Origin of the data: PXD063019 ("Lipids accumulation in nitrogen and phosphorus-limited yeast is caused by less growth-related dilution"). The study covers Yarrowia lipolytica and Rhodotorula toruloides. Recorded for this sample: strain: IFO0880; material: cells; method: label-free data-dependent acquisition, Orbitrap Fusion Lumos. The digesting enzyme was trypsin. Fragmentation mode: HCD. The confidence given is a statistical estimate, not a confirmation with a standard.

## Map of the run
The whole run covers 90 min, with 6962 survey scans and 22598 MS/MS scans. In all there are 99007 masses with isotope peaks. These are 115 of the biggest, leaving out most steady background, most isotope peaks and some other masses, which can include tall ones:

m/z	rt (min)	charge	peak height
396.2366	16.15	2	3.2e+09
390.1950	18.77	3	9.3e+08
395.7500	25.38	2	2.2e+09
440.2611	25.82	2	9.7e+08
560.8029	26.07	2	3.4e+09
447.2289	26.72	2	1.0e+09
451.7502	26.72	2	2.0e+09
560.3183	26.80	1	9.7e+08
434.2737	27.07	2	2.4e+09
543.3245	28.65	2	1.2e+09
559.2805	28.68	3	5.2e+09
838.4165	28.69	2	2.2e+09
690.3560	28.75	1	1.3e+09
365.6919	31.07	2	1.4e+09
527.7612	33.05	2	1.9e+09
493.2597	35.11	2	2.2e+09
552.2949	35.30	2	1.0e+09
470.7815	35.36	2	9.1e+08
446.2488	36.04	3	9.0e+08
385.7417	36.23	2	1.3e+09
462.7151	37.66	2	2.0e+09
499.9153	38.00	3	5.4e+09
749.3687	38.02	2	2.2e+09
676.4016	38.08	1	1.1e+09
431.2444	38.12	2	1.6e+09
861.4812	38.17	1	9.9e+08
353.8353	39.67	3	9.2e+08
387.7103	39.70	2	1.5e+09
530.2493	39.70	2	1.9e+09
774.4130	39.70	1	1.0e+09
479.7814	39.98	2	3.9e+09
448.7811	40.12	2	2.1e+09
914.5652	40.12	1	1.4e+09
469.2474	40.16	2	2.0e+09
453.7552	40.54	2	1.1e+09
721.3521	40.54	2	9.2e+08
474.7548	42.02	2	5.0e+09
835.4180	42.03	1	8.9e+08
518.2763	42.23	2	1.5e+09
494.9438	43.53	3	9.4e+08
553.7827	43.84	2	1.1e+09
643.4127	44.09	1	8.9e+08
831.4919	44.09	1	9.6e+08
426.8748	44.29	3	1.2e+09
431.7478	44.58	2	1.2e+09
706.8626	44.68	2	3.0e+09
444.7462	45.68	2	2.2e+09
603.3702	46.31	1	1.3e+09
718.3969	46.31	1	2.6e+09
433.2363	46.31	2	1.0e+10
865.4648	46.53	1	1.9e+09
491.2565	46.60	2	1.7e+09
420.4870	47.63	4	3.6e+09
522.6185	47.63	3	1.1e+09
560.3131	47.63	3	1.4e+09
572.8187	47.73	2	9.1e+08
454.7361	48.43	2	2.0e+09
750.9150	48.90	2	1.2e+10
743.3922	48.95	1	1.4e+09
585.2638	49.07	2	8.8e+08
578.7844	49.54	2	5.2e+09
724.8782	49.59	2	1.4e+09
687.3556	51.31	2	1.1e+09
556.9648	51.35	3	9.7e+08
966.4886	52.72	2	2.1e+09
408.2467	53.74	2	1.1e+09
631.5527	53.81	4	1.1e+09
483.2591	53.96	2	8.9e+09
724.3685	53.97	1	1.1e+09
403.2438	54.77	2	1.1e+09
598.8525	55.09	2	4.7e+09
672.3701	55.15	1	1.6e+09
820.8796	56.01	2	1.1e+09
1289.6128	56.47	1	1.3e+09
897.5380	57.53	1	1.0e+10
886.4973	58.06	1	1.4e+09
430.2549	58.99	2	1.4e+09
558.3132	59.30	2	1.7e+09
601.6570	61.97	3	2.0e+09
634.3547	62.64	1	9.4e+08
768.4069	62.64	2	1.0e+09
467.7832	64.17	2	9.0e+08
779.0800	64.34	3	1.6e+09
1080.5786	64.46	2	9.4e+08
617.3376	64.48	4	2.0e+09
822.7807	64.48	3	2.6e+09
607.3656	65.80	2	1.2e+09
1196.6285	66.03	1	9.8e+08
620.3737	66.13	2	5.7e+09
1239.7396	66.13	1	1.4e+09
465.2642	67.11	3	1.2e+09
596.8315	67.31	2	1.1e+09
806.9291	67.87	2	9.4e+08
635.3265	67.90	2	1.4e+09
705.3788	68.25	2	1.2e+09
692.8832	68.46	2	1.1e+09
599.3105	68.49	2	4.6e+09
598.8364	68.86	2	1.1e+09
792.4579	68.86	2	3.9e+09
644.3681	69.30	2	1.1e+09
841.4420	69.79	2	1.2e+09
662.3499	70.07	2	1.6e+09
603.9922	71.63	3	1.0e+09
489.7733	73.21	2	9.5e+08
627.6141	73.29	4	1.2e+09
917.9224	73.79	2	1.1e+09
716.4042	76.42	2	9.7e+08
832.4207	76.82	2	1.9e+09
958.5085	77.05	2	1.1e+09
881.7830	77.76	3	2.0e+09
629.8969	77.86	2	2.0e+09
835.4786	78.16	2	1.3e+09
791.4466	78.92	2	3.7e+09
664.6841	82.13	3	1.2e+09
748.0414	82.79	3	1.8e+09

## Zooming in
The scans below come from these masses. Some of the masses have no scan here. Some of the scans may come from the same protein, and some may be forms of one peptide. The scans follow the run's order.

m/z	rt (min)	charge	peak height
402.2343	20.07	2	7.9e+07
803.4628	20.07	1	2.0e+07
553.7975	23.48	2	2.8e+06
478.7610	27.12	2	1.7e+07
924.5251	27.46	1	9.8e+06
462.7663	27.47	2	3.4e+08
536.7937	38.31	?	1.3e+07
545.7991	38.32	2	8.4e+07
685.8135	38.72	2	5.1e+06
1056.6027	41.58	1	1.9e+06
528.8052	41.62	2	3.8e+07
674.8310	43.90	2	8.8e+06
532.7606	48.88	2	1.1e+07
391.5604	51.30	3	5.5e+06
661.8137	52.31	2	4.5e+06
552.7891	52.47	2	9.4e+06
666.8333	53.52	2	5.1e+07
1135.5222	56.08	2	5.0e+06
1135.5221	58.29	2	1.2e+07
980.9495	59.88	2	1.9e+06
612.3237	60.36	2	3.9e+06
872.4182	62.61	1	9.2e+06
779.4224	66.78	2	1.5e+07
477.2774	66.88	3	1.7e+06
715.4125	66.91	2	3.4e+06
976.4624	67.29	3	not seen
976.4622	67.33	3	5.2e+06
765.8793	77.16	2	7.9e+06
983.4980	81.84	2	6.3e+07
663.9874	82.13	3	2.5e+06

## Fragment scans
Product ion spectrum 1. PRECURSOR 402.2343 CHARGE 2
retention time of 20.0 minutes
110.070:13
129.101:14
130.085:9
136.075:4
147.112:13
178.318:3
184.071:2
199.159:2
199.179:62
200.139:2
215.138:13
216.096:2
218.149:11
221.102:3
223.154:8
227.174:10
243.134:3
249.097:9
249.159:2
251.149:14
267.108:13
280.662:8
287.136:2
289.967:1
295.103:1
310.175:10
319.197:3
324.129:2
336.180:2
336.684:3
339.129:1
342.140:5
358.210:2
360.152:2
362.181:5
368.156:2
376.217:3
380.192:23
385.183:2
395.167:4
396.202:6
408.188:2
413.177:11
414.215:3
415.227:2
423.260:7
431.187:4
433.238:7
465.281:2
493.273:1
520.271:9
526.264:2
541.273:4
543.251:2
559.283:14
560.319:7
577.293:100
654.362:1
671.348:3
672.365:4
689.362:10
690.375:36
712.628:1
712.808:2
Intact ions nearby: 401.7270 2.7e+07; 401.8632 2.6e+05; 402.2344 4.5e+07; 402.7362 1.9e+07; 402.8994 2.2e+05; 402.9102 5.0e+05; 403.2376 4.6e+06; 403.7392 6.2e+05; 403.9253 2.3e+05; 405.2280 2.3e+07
Match: LLGSGGTAK
P(correct): 99%
Close rivals: n/a
Protein: Cytidine deaminase-like protein (FGENESH: predicted gene_2.450, A0A0K3CA69)
Assigned peaks: {"129.101": "y1-H2O", "130.085": "y1-NH3", "147.112": "y1", "199.179": "a2", "200.139": "y2-H2O", "216.096": "GGT internal", "218.149": "y2", "227.174": "b2", "287.136": "GGTA internal", "319.197": "y3", "336.684": "y8-H2O^2+", "358.210": "y4-H2O", "376.217": "y4", "415.227": "y5-H2O", "433.238": "y5", "520.271": "y6", "559.283": "y7-H2O", "577.293": "y7", "672.365": "y8-H2O", "690.375": "y8"}

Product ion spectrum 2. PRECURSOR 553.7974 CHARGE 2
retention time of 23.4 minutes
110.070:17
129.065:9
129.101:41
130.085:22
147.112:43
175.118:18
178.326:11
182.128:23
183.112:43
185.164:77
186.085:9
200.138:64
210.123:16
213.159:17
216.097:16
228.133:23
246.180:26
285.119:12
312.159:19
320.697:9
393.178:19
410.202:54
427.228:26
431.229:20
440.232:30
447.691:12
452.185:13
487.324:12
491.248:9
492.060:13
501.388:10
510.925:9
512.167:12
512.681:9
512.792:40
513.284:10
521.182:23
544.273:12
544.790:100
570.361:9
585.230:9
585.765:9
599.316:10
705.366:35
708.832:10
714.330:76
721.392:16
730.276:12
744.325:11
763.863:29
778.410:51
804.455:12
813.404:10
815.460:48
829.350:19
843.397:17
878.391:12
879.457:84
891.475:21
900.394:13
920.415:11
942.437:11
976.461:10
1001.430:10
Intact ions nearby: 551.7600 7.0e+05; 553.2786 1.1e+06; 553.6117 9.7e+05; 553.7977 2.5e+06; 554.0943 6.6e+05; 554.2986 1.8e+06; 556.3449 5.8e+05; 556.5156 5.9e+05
Match: QVTGSM[+15.9949]AAVVK
P(correct): 99%
Close rivals: n/a
Protein: Vacuolar protein sorting protein VPS46 (Rt10032_c07g3233, A0A511KH29)
Assigned peaks: {"129.101": "y1-H2O", "130.085": "y1-NH3", "147.112": "y1", "200.138": "a2", "210.123": "b2-H2O", "228.133": "b2", "246.180": "y2", "312.159": "b3-NH3", "431.229": "y9-H2O^2+", "440.232": "y9^2+", "487.324": "y5", "544.790": "prec-H2O^2+", "570.361": "y6-CH4SO", "721.392": "y7", "744.325": "b8-H2O", "778.410": "y8", "815.460": "y9-CH4SO", "843.397": "b9-H2O", "879.457": "y9"}

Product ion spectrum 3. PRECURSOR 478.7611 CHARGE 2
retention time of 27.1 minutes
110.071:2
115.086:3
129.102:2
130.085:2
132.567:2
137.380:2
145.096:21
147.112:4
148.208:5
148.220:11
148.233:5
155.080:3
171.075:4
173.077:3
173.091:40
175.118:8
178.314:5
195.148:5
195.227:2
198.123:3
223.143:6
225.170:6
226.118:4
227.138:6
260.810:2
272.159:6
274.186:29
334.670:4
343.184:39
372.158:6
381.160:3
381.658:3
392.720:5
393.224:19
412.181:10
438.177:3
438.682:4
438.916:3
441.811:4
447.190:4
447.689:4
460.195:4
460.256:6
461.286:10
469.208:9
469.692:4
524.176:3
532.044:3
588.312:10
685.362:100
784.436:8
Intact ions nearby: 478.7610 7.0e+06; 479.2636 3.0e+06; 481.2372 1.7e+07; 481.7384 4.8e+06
Match: TAVPQADVR
P(correct): 99%
Close rivals: n/a
Protein: BY PROTMAP: gi|472585696|gb|EMS23247.1| pH signal transduction protein [Rhodosporidium toruloides NP11] gi|647400617|emb|CDR46256.1| RHTO0S12e02124g1_1 [Rhodosporidium toruloides] (FGENESH: predicted gene_14.190, A0A0K3CMB2)
Assigned peaks: {"145.096": "a2", "155.080": "b2-H2O", "173.091": "b2", "175.118": "y1", "198.123": "PQ-CO internal", "226.118": "PQ internal", "272.159": "b3", "274.186": "y2", "334.670": "y6-NH3^2+", "343.184": "y6^2+", "392.720": "y7^2+", "412.181": "PQAD internal", "460.256": "y4", "588.312": "y5", "685.362": "y6", "784.436": "y7"}

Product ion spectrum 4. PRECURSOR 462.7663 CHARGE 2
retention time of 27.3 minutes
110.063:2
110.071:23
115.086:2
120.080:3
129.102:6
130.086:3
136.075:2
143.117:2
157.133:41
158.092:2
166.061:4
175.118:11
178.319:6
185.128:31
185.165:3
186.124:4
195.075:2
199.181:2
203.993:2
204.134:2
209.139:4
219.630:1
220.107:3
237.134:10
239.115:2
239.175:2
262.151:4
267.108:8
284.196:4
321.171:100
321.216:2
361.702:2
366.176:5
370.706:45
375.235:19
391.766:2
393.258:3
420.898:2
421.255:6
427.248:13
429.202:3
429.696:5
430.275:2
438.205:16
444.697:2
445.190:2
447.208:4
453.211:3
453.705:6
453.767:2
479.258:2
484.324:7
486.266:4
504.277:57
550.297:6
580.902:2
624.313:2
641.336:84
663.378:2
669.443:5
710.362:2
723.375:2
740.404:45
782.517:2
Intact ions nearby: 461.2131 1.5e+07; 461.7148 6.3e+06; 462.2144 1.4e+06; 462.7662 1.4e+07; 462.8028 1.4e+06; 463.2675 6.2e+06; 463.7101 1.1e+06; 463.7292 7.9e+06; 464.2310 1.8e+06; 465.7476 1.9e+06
Match: ALVHELSR
P(correct): 99%
Close rivals: n/a
Protein: Cytidine deaminase-like protein (FGENESH: predicted gene_2.450, A0A0K3CA69)
Assigned peaks: {"110.071": "immonium H", "157.133": "a2", "158.092": "y1-NH3", "175.118": "y1", "185.128": "b2", "209.139": "VH-CO internal", "237.134": "VH internal", "239.115": "HE-CO internal", "262.151": "y2", "267.108": "HE internal", "284.196": "b3", "321.171": "y5^2+", "361.702": "y6-H2O^2+", "366.176": "VHE internal", "370.706": "y6^2+", "375.235": "y3", "393.258": "a4", "421.255": "b4", "427.248": "y7^2+", "479.258": "LVHE internal", "486.266": "y4-H2O", "504.277": "y4", "550.297": "b5", "624.313": "y5-NH3", "641.336": "y5", "663.378": "b6", "723.375": "y6-NH3", "740.404": "y6"}

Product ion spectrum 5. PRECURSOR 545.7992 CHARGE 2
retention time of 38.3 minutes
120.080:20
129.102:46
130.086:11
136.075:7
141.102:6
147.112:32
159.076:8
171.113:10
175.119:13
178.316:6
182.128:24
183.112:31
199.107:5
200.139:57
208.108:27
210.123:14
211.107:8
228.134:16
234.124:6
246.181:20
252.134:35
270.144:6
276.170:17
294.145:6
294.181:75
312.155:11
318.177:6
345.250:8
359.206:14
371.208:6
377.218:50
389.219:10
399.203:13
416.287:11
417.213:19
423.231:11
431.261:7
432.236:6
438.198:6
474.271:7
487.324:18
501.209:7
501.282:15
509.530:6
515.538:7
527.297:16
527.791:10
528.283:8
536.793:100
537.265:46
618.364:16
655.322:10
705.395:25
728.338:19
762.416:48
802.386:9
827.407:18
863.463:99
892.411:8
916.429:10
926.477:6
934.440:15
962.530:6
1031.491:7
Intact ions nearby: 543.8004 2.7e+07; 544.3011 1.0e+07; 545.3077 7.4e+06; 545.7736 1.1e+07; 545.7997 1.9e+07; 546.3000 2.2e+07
Compared with scan 2, the neutral mass is about 16.00 Da lighter. Shared peaks include scan 2's b2, y1, y2 and y5. Shifted by that mass, divided by the ion's charge: scan 2's y7 to 705.395, y8 to 762.416, y9 to 863.463, y9^2+ to 432.236.
Match: QVTGSMAAVVK
P(correct): 99%
Close rivals: n/a
Protein: Vacuolar protein sorting protein VPS46 (Rt10032_c07g3233, A0A511KH29)
Assigned peaks: {"129.102": "y1-H2O", "130.086": "y1-NH3", "147.112": "y1", "159.076": "TG internal", "171.113": "AV internal", "200.139": "a2", "210.123": "b2-H2O", "211.107": "b2-NH3", "228.134": "b2", "246.181": "y2", "312.155": "b3-NH3", "345.250": "y3", "416.287": "y4", "423.231": "y9-H2O^2+", "432.236": "y9^2+", "487.324": "y5", "536.793": "prec-H2O^2+", "618.364": "y6", "705.395": "y7", "728.338": "b8-H2O", "762.416": "y8", "827.407": "b9-H2O", "863.463": "y9", "926.477": "b10-H2O", "962.530": "y10"}

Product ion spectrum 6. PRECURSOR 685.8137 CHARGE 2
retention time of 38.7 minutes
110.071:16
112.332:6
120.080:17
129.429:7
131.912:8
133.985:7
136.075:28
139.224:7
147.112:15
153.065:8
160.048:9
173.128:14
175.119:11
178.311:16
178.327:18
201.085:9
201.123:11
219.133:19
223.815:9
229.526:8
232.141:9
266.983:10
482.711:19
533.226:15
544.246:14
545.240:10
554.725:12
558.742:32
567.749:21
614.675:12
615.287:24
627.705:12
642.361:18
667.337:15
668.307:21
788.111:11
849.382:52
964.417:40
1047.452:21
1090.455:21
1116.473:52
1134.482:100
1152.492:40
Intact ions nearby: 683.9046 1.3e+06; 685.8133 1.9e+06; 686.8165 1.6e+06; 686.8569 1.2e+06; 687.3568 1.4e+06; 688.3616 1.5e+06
Match: AFSHTAAYDTSIS
P(correct): 99%
Close rivals: n/a
Protein: Cytidine deaminase-like protein (FGENESH: predicted gene_2.450, A0A0K3CA69)
Assigned peaks: {"110.071": "immonium H", "120.080": "immonium F", "136.075": "immonium Y", "201.123": "y2-H2O", "219.133": "y2", "482.711": "b9^2+", "533.226": "b10^2+", "544.246": "b5", "567.749": "b11-H2O^2+", "615.287": "b6", "668.307": "b7-H2O", "849.382": "b8", "964.417": "b9", "1047.452": "b10-H2O", "1134.482": "b11-H2O", "1152.492": "b11"}

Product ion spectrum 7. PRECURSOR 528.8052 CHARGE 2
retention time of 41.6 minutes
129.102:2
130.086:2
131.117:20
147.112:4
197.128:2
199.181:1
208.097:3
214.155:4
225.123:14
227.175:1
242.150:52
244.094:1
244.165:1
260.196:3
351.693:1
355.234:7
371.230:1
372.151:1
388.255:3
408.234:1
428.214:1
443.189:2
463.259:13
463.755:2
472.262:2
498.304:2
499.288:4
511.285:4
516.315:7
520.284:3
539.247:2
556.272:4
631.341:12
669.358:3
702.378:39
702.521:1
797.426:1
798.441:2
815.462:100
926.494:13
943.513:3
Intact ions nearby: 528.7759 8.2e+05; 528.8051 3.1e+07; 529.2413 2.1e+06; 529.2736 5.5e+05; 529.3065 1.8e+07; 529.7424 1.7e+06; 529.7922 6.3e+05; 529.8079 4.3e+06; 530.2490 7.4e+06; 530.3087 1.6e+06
Match: LQLADQQLK
P(correct): 99%
Close rivals: n/a
Protein: BY PROTMAP: gi|472585696|gb|EMS23247.1| pH signal transduction protein [Rhodosporidium toruloides NP11] gi|647400617|emb|CDR46256.1| RHTO0S12e02124g1_1 [Rhodosporidium toruloides] (FGENESH: predicted gene_14.190, A0A0K3CMB2)
Assigned peaks: {"129.102": "y1-H2O", "130.086": "y1-NH3", "147.112": "y1", "214.155": "a2", "225.123": "b2-NH3", "242.150": "b2", "244.094": "DQ internal", "260.196": "y2", "351.693": "y6^2+", "355.234": "b3", "371.230": "y3-NH3", "372.151": "DQQ internal", "388.255": "y3", "408.234": "y7^2+", "428.214": "QLAD internal", "443.189": "ADQQ internal", "463.259": "y8-H2O^2+", "463.755": "y8-NH3^2+", "472.262": "y8^2+", "498.304": "y4-H2O", "499.288": "y4-NH3", "516.315": "y4", "631.341": "y5", "669.358": "b6", "702.378": "y6", "798.441": "y7-NH3", "815.462": "y7", "926.494": "y8-NH3", "943.513": "y8"}

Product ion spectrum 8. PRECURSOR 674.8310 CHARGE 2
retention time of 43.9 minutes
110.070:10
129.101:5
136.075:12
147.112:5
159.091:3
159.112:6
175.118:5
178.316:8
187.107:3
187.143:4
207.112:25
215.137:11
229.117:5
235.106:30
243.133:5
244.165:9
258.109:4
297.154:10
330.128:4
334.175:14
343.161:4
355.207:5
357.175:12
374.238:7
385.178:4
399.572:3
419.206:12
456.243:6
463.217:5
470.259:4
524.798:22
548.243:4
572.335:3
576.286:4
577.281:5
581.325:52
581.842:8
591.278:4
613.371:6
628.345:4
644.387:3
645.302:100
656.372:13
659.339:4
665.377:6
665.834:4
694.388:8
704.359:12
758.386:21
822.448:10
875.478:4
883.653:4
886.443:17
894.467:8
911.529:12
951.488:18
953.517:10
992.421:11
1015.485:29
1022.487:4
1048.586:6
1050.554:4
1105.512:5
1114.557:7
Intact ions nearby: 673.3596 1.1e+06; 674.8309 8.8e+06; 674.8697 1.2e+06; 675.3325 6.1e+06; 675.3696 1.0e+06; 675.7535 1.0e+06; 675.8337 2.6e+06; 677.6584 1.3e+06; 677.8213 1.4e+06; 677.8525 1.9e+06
Match: AYVEQLPEPM[+15.9949]R
P(correct): 99%
Close rivals: n/a
Protein: tRNA-dihydrouridine(16/17) synthase [NAD(P)(+)] (FGENESH: predicted gene_8.13, A0A0K3CI51)
Assigned peaks: {"136.075": "immonium Y", "175.118": "y1", "207.112": "a2", "229.117": "VE internal", "235.106": "b2", "258.109": "EQ internal", "334.175": "b3", "355.207": "y3-CH4SO", "357.175": "VEQ internal", "419.206": "y3", "463.217": "b4", "470.259": "VEQL internal", "548.243": "y4", "591.278": "b5", "645.302": "y5", "694.388": "y6-CH4SO", "704.359": "b6", "758.386": "y6", "822.448": "y7-CH4SO", "886.443": "y7", "951.488": "y8-CH4SO", "1015.485": "y8", "1050.554": "y9-CH4SO", "1114.557": "y9"}

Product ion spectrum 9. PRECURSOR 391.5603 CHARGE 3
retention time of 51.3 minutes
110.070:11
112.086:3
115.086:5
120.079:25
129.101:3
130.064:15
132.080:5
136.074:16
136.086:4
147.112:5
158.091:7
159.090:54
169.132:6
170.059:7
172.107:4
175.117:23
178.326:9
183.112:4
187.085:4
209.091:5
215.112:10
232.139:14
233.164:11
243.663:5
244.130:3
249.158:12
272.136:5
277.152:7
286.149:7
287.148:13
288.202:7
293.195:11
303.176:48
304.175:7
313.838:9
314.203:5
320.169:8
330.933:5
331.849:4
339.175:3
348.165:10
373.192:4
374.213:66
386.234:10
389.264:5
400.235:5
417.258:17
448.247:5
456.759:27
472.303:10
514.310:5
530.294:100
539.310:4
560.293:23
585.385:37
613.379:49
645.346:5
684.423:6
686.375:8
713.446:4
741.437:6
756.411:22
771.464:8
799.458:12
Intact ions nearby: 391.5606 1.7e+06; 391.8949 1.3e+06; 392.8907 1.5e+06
Match: LFRPVWAAGR
P(correct): 99%
Close rivals: n/a
Protein: tRNA-dihydrouridine(16/17) synthase [NAD(P)(+)] (FGENESH: predicted gene_8.13, A0A0K3CI51)
Assigned peaks: {"112.086": "immonium R-NH3", "120.079": "immonium F", "158.091": "y1-NH3", "159.090": "immonium W", "175.117": "y1", "215.112": "y2-NH3", "232.139": "y2", "233.164": "a2", "272.136": "y5-NH3^2+", "286.149": "y3-NH3", "303.176": "y3", "304.175": "FR internal", "374.213": "y4", "389.264": "a3", "400.235": "b6^2+", "417.258": "b3", "448.247": "y8-NH3^2+", "456.759": "y8^2+", "514.310": "b4", "530.294": "y9^2+", "539.310": "RPVW internal", "560.293": "y5", "585.385": "a5", "613.379": "b5", "756.411": "y7", "771.464": "a6", "799.458": "b6"}

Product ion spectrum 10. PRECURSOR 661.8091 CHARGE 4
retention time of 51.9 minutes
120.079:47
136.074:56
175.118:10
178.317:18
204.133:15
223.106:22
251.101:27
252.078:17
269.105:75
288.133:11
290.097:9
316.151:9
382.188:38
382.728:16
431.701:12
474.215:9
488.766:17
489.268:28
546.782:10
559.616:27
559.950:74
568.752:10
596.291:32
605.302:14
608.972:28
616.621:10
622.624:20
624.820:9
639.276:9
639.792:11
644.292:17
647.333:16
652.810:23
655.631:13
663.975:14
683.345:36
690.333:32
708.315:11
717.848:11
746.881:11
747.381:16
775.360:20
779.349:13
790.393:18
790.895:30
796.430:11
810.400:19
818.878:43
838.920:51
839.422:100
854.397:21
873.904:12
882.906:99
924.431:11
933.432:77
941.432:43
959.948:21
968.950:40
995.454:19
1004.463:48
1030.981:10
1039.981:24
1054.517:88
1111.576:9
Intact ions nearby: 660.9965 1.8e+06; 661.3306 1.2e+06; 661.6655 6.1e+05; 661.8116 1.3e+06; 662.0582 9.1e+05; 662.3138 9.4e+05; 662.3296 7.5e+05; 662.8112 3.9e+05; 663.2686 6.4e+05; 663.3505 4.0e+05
Match: YSSDLAAATGASDADHDSLLGGVHGEK
P(correct): 99%
Close rivals: n/a
Protein: Uncharacterized protein (FGENESH: predicted gene_13.44, A0A0K3CN05)
Assigned peaks: {"136.074": "immonium Y", "223.106": "a2", "251.101": "b2", "290.097": "SSD internal", "316.151": "y3-NH3", "622.624": "y19^3+", "624.820": "y12^2+", "683.345": "y7", "708.315": "b7", "717.848": "y14^2+", "775.360": "y15^2+", "779.349": "b8", "796.430": "y8", "818.878": "y16^2+", "854.397": "y17^2+", "873.904": "y18-H2O^2+", "882.906": "y18^2+", "924.431": "y19-H2O^2+", "933.432": "y19^2+", "959.948": "y20-H2O^2+", "968.950": "y20^2+", "995.454": "y21-H2O^2+", "1004.463": "y21^2+", "1030.981": "y22-H2O^2+", "1039.981": "y22^2+", "1111.576": "y11"}

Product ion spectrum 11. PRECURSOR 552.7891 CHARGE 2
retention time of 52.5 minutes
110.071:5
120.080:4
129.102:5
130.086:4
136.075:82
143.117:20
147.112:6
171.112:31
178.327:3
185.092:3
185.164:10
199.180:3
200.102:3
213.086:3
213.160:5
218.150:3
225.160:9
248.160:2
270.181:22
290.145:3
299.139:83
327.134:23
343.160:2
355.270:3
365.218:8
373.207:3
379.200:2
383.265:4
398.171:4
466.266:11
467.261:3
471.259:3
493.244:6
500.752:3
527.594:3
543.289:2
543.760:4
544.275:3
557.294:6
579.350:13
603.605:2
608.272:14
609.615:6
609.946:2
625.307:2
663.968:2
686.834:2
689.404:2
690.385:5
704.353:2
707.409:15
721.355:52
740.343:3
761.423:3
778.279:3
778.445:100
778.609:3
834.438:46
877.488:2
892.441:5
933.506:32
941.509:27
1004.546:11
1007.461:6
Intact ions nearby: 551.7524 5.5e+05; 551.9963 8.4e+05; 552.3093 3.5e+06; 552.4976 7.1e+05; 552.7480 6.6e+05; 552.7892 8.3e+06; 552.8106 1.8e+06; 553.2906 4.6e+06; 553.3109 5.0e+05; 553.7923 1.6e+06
Match: YYAQLTFAK
P(correct): 99%
Close rivals: n/a
Protein: BY PROTMAP: gi|472585696|gb|EMS23247.1| pH signal transduction protein [Rhodosporidium toruloides NP11] gi|647400617|emb|CDR46256.1| RHTO0S12e02124g1_1 [Rhodosporidium toruloides] (FGENESH: predicted gene_14.190, A0A0K3CMB2)
Assigned peaks: {"120.080": "immonium F", "129.102": "y1-H2O", "130.086": "y1-NH3", "136.075": "immonium Y", "147.112": "y1", "200.102": "AQ internal", "218.150": "y2", "299.139": "a2", "327.134": "b2", "365.218": "y3", "398.171": "b3", "466.266": "y4", "471.259": "y8^2+", "544.275": "prec-NH3^2+", "579.350": "y5", "689.404": "y6-H2O", "690.385": "y6-NH3", "707.409": "y6", "761.423": "y7-NH3", "778.445": "y7", "941.509": "y8"}

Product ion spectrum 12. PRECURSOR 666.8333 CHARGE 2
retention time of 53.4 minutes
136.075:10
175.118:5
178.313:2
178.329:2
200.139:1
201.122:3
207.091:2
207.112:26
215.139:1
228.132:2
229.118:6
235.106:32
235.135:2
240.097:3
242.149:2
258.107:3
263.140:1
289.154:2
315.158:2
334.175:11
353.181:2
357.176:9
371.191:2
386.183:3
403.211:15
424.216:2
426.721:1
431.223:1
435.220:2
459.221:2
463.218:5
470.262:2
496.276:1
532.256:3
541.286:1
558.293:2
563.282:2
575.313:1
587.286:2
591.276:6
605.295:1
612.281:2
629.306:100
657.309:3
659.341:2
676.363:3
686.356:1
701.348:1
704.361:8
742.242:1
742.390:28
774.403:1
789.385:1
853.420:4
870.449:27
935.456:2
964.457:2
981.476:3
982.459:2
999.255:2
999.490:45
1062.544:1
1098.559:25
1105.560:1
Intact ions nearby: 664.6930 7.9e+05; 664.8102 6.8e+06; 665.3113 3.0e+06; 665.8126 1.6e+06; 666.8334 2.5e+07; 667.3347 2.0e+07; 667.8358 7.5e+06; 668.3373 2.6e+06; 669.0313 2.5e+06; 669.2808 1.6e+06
Relative to scan 8, the neutral mass is about 16.00 Da lighter. Recurring here: that scan's b2, b3, b4, b5, b6 and y1. Shifted by that mass: that scan's y3 to 403.211, y4 to 532.256, y5 to 629.306, y6 to 742.390, y7 to 870.449.
Match: AYVEQLPEPMR
P(correct): 99%
Close rivals: n/a
Protein: tRNA-dihydrouridine(16/17) synthase [NAD(P)(+)] (FGENESH: predicted gene_8.13, A0A0K3CI51)
Assigned peaks: {"136.075": "immonium Y", "175.118": "y1", "201.122": "VE-CO internal", "207.112": "a2", "229.118": "VE internal", "235.106": "b2", "240.097": "EQ-H2O internal", "242.149": "QL internal", "258.107": "EQ internal", "263.140": "YV internal", "315.158": "y5^2+", "334.175": "b3", "353.181": "EQL-H2O internal", "357.176": "VEQ internal", "371.191": "EQL internal", "386.183": "y3-NH3", "403.211": "y3", "426.721": "y7-H2O^2+", "435.220": "a4", "463.218": "b4", "470.262": "VEQL internal", "532.256": "y4", "563.282": "a5", "591.276": "b5", "612.281": "y5-NH3", "629.306": "y5", "676.363": "a6", "686.356": "b6-H2O", "704.361": "b6", "742.390": "y6", "853.420": "y7-NH3", "870.449": "y7", "981.476": "y8-H2O", "982.459": "y8-NH3", "999.490": "y8", "1098.559": "y9"}

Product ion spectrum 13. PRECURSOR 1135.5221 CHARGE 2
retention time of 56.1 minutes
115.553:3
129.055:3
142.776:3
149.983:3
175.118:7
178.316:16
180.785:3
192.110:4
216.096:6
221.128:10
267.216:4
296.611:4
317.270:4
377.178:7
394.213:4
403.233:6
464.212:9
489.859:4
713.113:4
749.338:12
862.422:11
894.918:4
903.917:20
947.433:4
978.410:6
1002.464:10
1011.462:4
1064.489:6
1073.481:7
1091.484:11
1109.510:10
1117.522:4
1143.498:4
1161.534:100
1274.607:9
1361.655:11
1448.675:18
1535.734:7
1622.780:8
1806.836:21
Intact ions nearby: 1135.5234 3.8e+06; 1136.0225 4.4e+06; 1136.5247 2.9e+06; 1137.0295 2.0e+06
Match: TFQSPSSSSSLPSDLGSSDLDR
P(correct): 99%
Close rivals: n/a
Protein: Proteophosphoglycan ppg4 (AAT19DRAFT_11672, A0A2S9ZW92)
Assigned peaks: {"175.118": "y1", "216.096": "QS internal", "221.128": "a2", "377.178": "b3", "403.233": "y3", "464.212": "b4", "749.338": "y7", "862.422": "y8", "894.918": "y18-H2O^2+", "903.917": "y18^2+", "947.433": "y19^2+", "978.410": "b10-H2O", "1002.464": "y20-H2O^2+", "1011.462": "y20^2+", "1064.489": "y10", "1091.484": "b11-H2O", "1109.510": "b11", "1161.534": "y11", "1274.607": "y12", "1361.655": "y13", "1448.675": "y14", "1535.734": "y15", "1622.780": "y16", "1806.836": "y18"}

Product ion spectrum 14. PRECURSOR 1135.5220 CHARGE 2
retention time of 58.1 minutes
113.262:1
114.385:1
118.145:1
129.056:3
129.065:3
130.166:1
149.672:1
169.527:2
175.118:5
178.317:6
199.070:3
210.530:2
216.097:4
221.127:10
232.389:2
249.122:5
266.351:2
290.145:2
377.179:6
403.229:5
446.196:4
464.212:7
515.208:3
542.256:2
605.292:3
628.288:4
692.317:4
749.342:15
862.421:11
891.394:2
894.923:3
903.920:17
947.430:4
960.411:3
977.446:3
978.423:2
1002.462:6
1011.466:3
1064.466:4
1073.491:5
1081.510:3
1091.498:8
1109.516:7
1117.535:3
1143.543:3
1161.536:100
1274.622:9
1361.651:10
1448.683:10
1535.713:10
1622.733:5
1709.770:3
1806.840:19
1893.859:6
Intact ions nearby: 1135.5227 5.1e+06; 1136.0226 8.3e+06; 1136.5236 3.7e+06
Same precursor as scan 13, but 2 min later. Shared peaks include scan 13's y12, y13, y14, y15, y18, y18^2+, y19^2+ and y20^2+.
Match: TFQSPSSSSSLPSDLGSSDLDR
P(correct): 99%
Close rivals: n/a
Protein: Proteophosphoglycan ppg4 (AAT19DRAFT_11672, A0A2S9ZW92)
Assigned peaks: {"175.118": "y1", "216.097": "QS internal", "221.127": "a2", "249.122": "b2", "290.145": "y2", "377.179": "b3", "403.229": "y3", "446.196": "b4-H2O", "464.212": "b4", "605.292": "y5", "692.317": "y6", "749.342": "y7", "862.421": "y8", "891.394": "b9-H2O", "894.923": "y18-H2O^2+", "903.920": "y18^2+", "947.430": "y19^2+", "960.411": "y9-NH3", "977.446": "y9", "978.423": "b10-H2O", "1002.462": "y20-H2O^2+", "1011.466": "y20^2+", "1064.466": "y10", "1081.510": "a11", "1091.498": "b11-H2O", "1109.516": "b11", "1143.543": "y11-H2O", "1161.536": "y11", "1274.622": "y12", "1361.651": "y13", "1448.683": "y14", "1535.713": "y15", "1622.733": "y16", "1709.770": "y17", "1806.840": "y18", "1893.859": "y19"}

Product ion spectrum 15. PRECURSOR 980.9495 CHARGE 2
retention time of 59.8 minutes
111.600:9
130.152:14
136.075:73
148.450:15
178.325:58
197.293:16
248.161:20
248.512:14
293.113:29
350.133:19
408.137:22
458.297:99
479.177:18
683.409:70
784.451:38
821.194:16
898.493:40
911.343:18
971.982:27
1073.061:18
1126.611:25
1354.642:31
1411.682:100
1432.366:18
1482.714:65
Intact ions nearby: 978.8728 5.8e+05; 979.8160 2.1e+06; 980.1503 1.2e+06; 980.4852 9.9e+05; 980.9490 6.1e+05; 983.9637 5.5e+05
Match: ADYEAGC[+125.0477]DLNTPQPLTK
P(correct): 99%
Close rivals: n/a
Protein: BY PROTMAP: gi|472585211|gb|EMS22777.1| C6 transcription factor [Rhodosporidium toruloides NP11] gi|647400022|emb|CDR45106.1| RHTO0S10e05072g1_1 [Rhodosporidium toruloides] (FGENESH: predicted gene_6.195, A0A0K3CFR6)
Assigned peaks: {"136.075": "immonium Y", "248.161": "y2", "293.113": "YE internal", "350.133": "b3", "408.137": "DYE internal", "458.297": "y4", "479.177": "b4", "683.409": "y6", "784.451": "y7", "898.493": "y8", "1126.611": "y10", "1354.642": "y11", "1411.682": "y12", "1482.714": "y13"}

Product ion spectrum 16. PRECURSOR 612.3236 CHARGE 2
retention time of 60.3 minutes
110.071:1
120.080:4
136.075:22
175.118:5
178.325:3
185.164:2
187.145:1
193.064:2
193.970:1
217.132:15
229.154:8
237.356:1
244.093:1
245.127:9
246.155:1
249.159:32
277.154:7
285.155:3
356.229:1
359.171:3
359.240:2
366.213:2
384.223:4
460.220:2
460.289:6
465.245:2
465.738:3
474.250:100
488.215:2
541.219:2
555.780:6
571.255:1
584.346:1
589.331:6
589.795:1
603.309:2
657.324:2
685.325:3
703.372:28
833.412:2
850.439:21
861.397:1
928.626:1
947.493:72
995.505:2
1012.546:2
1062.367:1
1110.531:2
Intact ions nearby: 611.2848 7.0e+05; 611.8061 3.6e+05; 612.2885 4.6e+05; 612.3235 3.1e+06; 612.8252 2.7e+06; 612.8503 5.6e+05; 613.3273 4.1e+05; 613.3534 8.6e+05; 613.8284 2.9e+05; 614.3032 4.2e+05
Match: LYPFNETIAR
P(correct): 99%
Close rivals: n/a
Protein: Cytidine deaminase-like protein (FGENESH: predicted gene_2.450, A0A0K3CA69)
Assigned peaks: {"120.080": "immonium F", "136.075": "immonium Y", "175.118": "y1", "217.132": "PF-CO internal", "244.093": "NE internal", "245.127": "PF internal", "246.155": "y2", "249.159": "a2", "277.154": "b2", "359.171": "PFN internal", "359.240": "y3", "460.289": "y4", "465.245": "y8-H2O^2+", "465.738": "y8-NH3^2+", "474.250": "y8^2+", "488.215": "PFNE internal", "555.780": "y9^2+", "589.331": "y5", "703.372": "y6", "833.412": "y7-NH3", "850.439": "y7", "947.493": "y8"}

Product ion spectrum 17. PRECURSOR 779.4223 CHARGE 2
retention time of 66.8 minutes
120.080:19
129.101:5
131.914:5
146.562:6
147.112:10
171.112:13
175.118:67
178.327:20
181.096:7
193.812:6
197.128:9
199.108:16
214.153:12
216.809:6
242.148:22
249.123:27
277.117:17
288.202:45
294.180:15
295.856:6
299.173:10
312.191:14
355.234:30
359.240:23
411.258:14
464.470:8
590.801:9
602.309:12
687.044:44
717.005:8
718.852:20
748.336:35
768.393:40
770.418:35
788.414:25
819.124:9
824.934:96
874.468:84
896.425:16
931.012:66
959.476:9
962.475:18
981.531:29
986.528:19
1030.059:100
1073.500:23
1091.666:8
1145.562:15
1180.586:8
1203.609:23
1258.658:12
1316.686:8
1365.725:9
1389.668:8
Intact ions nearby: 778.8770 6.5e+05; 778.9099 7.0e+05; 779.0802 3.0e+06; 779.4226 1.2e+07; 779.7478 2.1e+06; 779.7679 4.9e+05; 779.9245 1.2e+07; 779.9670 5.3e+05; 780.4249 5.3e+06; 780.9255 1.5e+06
Match: QLLIQTIHTC[+47.9847]AIR
P(correct): 85%
Close rivals: another sequence or form [15%]
Protein: Coatomer subunit beta (FGENESH: predicted gene_17.7, A0A0K3CQN5)
Assigned peaks: {"175.118": "y1", "214.153": "a2", "242.148": "b2", "288.202": "y2", "355.234": "b3", "359.240": "y3", "602.309": "y10^2+", "748.336": "y6", "770.418": "prec-H2O^2+", "962.475": "y8", "1073.500": "y9-NH3", "1203.609": "y10", "1316.686": "y11", "1365.725": "b12-H2O"}

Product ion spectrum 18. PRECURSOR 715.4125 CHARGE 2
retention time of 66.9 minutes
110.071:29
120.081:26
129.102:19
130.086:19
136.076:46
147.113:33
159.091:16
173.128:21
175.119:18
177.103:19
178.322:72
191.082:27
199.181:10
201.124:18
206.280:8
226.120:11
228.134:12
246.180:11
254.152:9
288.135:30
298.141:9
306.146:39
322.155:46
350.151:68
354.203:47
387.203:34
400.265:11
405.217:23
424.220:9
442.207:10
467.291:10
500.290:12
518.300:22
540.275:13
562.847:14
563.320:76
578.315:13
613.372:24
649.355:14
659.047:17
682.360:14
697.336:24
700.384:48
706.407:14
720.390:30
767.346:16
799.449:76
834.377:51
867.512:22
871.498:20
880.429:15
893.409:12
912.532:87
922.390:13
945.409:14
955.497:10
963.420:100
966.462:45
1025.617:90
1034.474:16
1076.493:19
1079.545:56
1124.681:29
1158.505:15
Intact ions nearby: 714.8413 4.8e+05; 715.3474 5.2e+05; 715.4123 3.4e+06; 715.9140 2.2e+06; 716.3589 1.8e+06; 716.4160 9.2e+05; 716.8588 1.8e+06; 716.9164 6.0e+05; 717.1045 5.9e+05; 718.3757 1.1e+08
Match: GFTVLLVHPGYVK
P(correct): 99%
Close rivals: n/a
Protein: Short-chain dehydrogenase/reductase SDR family protein (FGENESH: predicted gene_1.829, A0A0K3C7Y8)
Assigned peaks: {"110.071": "immonium H", "120.081": "immonium F", "129.102": "y1-H2O", "130.086": "y1-NH3", "136.076": "immonium Y", "147.113": "y1", "173.128": "TV-CO internal", "177.103": "a2", "201.124": "TV internal", "246.180": "y2", "288.135": "b3-H2O", "306.146": "b3", "387.203": "b4-H2O", "405.217": "b4", "500.290": "b5-H2O", "518.300": "b5", "562.847": "y10^2+", "563.320": "y5", "613.372": "y11^2+", "700.384": "y6", "706.407": "prec-H2O^2+", "799.449": "y7", "867.512": "b8", "912.532": "y8", "1025.617": "y9", "1124.681": "y10"}

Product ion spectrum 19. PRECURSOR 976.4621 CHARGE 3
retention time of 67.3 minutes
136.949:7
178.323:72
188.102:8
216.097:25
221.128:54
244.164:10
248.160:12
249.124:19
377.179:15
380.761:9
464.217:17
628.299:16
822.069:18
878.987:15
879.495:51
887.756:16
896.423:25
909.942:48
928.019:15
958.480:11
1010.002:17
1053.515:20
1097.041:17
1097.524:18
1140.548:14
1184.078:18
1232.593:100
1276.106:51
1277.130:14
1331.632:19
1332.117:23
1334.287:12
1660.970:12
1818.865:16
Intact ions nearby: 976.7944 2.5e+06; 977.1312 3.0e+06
Relative to scan 13, this peptide measures about 657.33 Da heavier. Shared peaks include that scan's b3 and b4. Shifted by that mass, divided by the ion's charge: scan 13's y11 to 1818.865 (y17 here), y18^2+ to 1232.593 (y24^2+ here).
Match: TFQSPSSSSSLPSDLGSSDLDRDALETK
P(correct): 90%
Close rivals: n/a
Protein: Proteophosphoglycan ppg4 (AAT19DRAFT_11672, A0A2S9ZW92)
Assigned peaks: {"188.102": "QS-CO internal", "216.097": "QS internal", "221.128": "a2", "248.160": "y2", "249.124": "b2", "377.179": "b3", "464.217": "b4", "909.942": "y17^2+", "1010.002": "y19^2+", "1053.515": "y20^2+", "1097.041": "y21^2+", "1140.548": "y22^2+", "1184.078": "y23^2+", "1232.593": "y24^2+", "1276.106": "b25^2+", "1331.632": "y12-H2O", "1332.117": "b26-NH3^2+", "1818.865": "y17"}

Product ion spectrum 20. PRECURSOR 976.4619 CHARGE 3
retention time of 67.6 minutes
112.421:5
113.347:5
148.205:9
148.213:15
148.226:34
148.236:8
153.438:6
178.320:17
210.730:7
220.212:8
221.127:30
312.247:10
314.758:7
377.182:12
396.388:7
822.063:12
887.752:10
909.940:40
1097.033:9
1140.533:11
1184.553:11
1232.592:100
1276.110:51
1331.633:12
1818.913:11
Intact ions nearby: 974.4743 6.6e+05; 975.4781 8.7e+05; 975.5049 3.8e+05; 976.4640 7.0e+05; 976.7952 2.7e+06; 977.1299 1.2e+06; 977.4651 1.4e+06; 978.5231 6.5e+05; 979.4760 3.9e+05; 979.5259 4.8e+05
The same precursor as scan 19 and at about the same time. Shared peaks include that scan's b3, y17^2+, y21^2+ and y24^2+.
Match: TFQSPSSSSSLPSDLGSSDLDRDALETK
P(correct): 60%
Close rivals: another sequence or form [40%]
Protein: Proteophosphoglycan ppg4 (AAT19DRAFT_11672, A0A2S9ZW92), if the peptide is right
Assigned peaks: {"221.127": "a2", "377.182": "b3", "909.940": "y17^2+", "1097.033": "y21^2+", "1232.592": "y24^2+"}

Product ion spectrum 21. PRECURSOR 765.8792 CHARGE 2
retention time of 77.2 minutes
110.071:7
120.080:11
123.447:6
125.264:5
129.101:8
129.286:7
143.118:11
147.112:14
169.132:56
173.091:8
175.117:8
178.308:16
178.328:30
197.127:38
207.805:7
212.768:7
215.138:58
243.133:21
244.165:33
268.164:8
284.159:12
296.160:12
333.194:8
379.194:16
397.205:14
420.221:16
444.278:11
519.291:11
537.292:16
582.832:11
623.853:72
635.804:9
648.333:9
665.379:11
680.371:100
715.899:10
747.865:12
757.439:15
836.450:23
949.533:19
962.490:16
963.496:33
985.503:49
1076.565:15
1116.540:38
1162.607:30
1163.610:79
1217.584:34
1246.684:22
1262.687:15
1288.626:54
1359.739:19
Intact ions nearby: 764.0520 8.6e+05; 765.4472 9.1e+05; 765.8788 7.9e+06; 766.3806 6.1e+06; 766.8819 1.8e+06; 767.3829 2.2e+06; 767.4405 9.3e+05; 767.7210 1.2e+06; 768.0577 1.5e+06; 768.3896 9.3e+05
Match: EIATMC[+125.0477]EAISLPK
P(correct): 99%
Close rivals: n/a
Protein: Transcription initiation factor IIB (FGENESH: predicted gene_3.240, A0A0K3CAM4)
Assigned peaks: {"129.101": "y1-H2O", "147.112": "y1", "215.138": "a2", "243.133": "b2", "244.165": "y2", "296.160": "b3-H2O", "397.205": "b4-H2O", "444.278": "y4", "635.804": "y11-H2O^2+", "757.439": "y7", "985.503": "y8", "1116.540": "y9", "1217.584": "y10", "1288.626": "y11"}

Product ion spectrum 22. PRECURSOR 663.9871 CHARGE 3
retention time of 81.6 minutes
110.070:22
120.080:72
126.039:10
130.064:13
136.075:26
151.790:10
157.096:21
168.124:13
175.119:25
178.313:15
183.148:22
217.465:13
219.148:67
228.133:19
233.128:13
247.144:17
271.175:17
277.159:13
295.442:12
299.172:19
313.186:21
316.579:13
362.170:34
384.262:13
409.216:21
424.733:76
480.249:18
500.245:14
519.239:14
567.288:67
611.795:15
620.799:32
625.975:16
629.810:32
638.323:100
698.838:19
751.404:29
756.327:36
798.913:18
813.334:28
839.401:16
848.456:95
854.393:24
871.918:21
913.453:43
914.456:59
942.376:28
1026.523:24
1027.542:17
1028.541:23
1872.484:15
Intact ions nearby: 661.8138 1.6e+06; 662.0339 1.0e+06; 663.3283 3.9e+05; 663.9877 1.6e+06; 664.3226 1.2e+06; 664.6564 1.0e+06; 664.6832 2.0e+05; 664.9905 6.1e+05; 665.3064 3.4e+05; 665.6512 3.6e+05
Match: VFDVDGVGELSPIASAYAR, carrying an aluminium ion in place of three protons (+23.958 Da) at an undetermined site
P(correct): 90%
Close rivals: n/a
Protein: Cytidine deaminase-like protein (FGENESH: predicted gene_2.450, A0A0K3CA69)
Assigned peaks: {"120.080": "immonium F", "136.075": "immonium Y", "157.096": "GV internal", "175.119": "y1", "219.148": "a2", "247.144": "b2", "362.170": "b3", "409.216": "y3", "424.733": "y8^2+", "480.249": "y4", "567.288": "y5", "638.323": "y6", "751.404": "y7", "813.334": "b8", "848.456": "y8", "942.376": "b9"}

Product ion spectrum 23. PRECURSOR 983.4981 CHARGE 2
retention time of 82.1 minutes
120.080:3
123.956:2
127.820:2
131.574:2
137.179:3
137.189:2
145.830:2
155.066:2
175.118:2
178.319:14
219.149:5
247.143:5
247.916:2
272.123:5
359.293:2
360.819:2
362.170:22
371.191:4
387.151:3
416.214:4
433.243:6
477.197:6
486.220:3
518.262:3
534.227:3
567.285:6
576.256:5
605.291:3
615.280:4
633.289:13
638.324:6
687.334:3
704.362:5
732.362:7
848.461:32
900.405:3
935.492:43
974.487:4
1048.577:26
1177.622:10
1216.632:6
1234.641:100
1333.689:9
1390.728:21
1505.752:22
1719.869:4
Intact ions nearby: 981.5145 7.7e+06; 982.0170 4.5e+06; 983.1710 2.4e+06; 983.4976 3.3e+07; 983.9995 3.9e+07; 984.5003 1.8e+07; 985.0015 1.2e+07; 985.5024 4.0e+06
Against scan 22, this peptide measures about 23.96 Da lighter. Shared peaks include scan 22's b2, b3, y1, y5, y6 and y8.
Match: VFDVDGVGELSPIASAYAR
P(correct): 99%
Close rivals: n/a
Protein: Cytidine deaminase-like protein (FGENESH: predicted gene_2.450, A0A0K3CA69)
Assigned peaks: {"120.080": "immonium F", "175.118": "y1", "219.149": "a2", "247.143": "b2", "272.123": "VDG internal", "362.170": "b3", "371.191": "VDGV internal", "387.151": "DVDG internal", "477.197": "FDVD internal", "567.285": "y5", "605.291": "a6", "615.280": "b6-H2O", "633.289": "b6", "638.324": "y6", "704.362": "a7", "732.362": "b7", "848.461": "y8", "900.405": "b9-H2O", "935.492": "y9", "974.487": "prec-H2O^2+", "1048.577": "y10", "1177.622": "y11", "1216.632": "y12-H2O", "1234.641": "y12", "1390.728": "y14", "1505.752": "y15", "1719.869": "y17"}

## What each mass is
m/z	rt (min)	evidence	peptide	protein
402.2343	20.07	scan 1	LLGSGGTAK	Cytidine deaminase-like protein (A0A0K3CA69)
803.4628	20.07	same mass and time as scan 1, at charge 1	LLGSGGTAK	Cytidine deaminase-like protein (A0A0K3CA69)
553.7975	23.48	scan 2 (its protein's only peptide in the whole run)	QVTGSM[+15.9949]AAVVK	Vacuolar protein sorting protein VPS46 (A0A511KH29) (rests on one peptide)
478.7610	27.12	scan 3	TAVPQADVR	BY PROTMAP: gi|472585696|gb|EMS23247.1| pH signal transduction protein [Rhodosporidium toruloides NP11] gi|647400617|emb|CDR46256.1| RHTO0S12e02124g1_1 [Rhodosporidium toruloides] (A0A0K3CMB2)
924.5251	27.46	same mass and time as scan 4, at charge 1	ALVHELSR	Cytidine deaminase-like protein (A0A0K3CA69)
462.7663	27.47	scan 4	ALVHELSR	Cytidine deaminase-like protein (A0A0K3CA69)
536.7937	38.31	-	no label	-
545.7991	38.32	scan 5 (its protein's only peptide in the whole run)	QVTGSMAAVVK	Vacuolar protein sorting protein VPS46 (A0A511KH29) (rests on one peptide)
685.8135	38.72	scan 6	AFSHTAAYDTSIS	Cytidine deaminase-like protein (A0A0K3CA69)
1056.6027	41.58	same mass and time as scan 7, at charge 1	LQLADQQLK	BY PROTMAP: gi|472585696|gb|EMS23247.1| pH signal transduction protein [Rhodosporidium toruloides NP11] gi|647400617|emb|CDR46256.1| RHTO0S12e02124g1_1 [Rhodosporidium toruloides] (A0A0K3CMB2)
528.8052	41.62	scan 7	LQLADQQLK	BY PROTMAP: gi|472585696|gb|EMS23247.1| pH signal transduction protein [Rhodosporidium toruloides NP11] gi|647400617|emb|CDR46256.1| RHTO0S12e02124g1_1 [Rhodosporidium toruloides] (A0A0K3CMB2)
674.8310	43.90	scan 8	AYVEQLPEPM[+15.9949]R	tRNA-dihydrouridine(16/17) synthase [NAD(P)(+)] (A0A0K3CI51)
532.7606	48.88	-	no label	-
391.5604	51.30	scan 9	LFRPVWAAGR	tRNA-dihydrouridine(16/17) synthase [NAD(P)(+)] (A0A0K3CI51)
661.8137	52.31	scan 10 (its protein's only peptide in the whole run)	YSSDLAAATGASDADHDSLLGGVHGEK	Uncharacterized protein (A0A0K3CN05) (rests on one peptide)
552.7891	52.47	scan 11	YYAQLTFAK	BY PROTMAP: gi|472585696|gb|EMS23247.1| pH signal transduction protein [Rhodosporidium toruloides NP11] gi|647400617|emb|CDR46256.1| RHTO0S12e02124g1_1 [Rhodosporidium toruloides] (A0A0K3CMB2)
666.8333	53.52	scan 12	AYVEQLPEPMR	tRNA-dihydrouridine(16/17) synthase [NAD(P)(+)] (A0A0K3CI51)
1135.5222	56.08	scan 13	TFQSPSSSSSLPSDLGSSDLDR	Proteophosphoglycan ppg4 (A0A2S9ZW92)
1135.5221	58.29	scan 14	TFQSPSSSSSLPSDLGSSDLDR	Proteophosphoglycan ppg4 (A0A2S9ZW92)
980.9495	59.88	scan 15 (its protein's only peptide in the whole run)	ADYEAGC[+125.0477]DLNTPQPLTK	BY PROTMAP: gi|472585211|gb|EMS22777.1| C6 transcription factor [Rhodosporidium toruloides NP11] gi|647400022|emb|CDR45106.1| RHTO0S10e05072g1_1 [Rhodosporidium toruloides] (A0A0K3CFR6) (rests on one peptide)
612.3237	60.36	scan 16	LYPFNETIAR	Cytidine deaminase-like protein (A0A0K3CA69)
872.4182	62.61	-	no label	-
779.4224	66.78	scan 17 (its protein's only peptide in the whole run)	QLLIQTIHTC[+47.9847]AIR	Coatomer subunit beta (A0A0K3CQN5) (rests on one peptide)
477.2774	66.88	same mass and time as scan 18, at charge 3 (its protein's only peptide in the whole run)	GFTVLLVHPGYVK	Short-chain dehydrogenase/reductase SDR family protein (A0A0K3C7Y8) (rests on one peptide)
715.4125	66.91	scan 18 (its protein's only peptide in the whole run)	GFTVLLVHPGYVK	Short-chain dehydrogenase/reductase SDR family protein (A0A0K3C7Y8) (rests on one peptide)
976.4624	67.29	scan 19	TFQSPSSSSSLPSDLGSSDLDRDALETK	Proteophosphoglycan ppg4 (A0A2S9ZW92)
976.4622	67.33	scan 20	TFQSPSSSSSLPSDLGSSDLDRDALETK (uncertain)	Proteophosphoglycan ppg4 (A0A2S9ZW92), if the peptide is right
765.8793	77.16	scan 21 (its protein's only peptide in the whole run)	EIATMC[+125.0477]EAISLPK	Transcription initiation factor IIB (A0A0K3CAM4) (rests on one peptide)
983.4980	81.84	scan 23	VFDVDGVGELSPIASAYAR	Cytidine deaminase-like protein (A0A0K3CA69)
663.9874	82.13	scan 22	VFDVDGVGELSPIASAYAR, carrying an aluminium ion in place of three protons (+23.958 Da) at an undetermined site	Cytidine deaminase-like protein (A0A0K3CA69)

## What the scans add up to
- Scans 1, 4, 6, 16, 22 and 23: 5 peptides of Cytidine deaminase-like protein (FGENESH: predicted gene_2.450, A0A0K3CA69). These scans cover residues 33-41, 105-114, 180-192, 267-274 and 307-325 of its 619 residues.
- Scans 3, 7 and 11: 3 peptides of BY PROTMAP: gi|472585696|gb|EMS23247.1| pH signal transduction protein [Rhodosporidium toruloides NP11] gi|647400617|emb|CDR46256.1| RHTO0S12e02124g1_1 [Rhodosporidium toruloides] (FGENESH: predicted gene_14.190, A0A0K3CMB2). These scans cover residues 76-84, 303-311 and 623-631 of its 857 residues.
- Scans 8, 9 and 12: 2 peptides of tRNA-dihydrouridine(16/17) synthase [NAD(P)(+)] (FGENESH: predicted gene_8.13, A0A0K3CI51). These scans cover residues 296-306 and 364-373 of its 638 residues.
- Scans 13, 14 and 19: 2 peptides of Proteophosphoglycan ppg4 (AAT19DRAFT_11672, A0A2S9ZW92). These scans cover residues 315-342 of its 465 residues. Scan 20 may belong here too.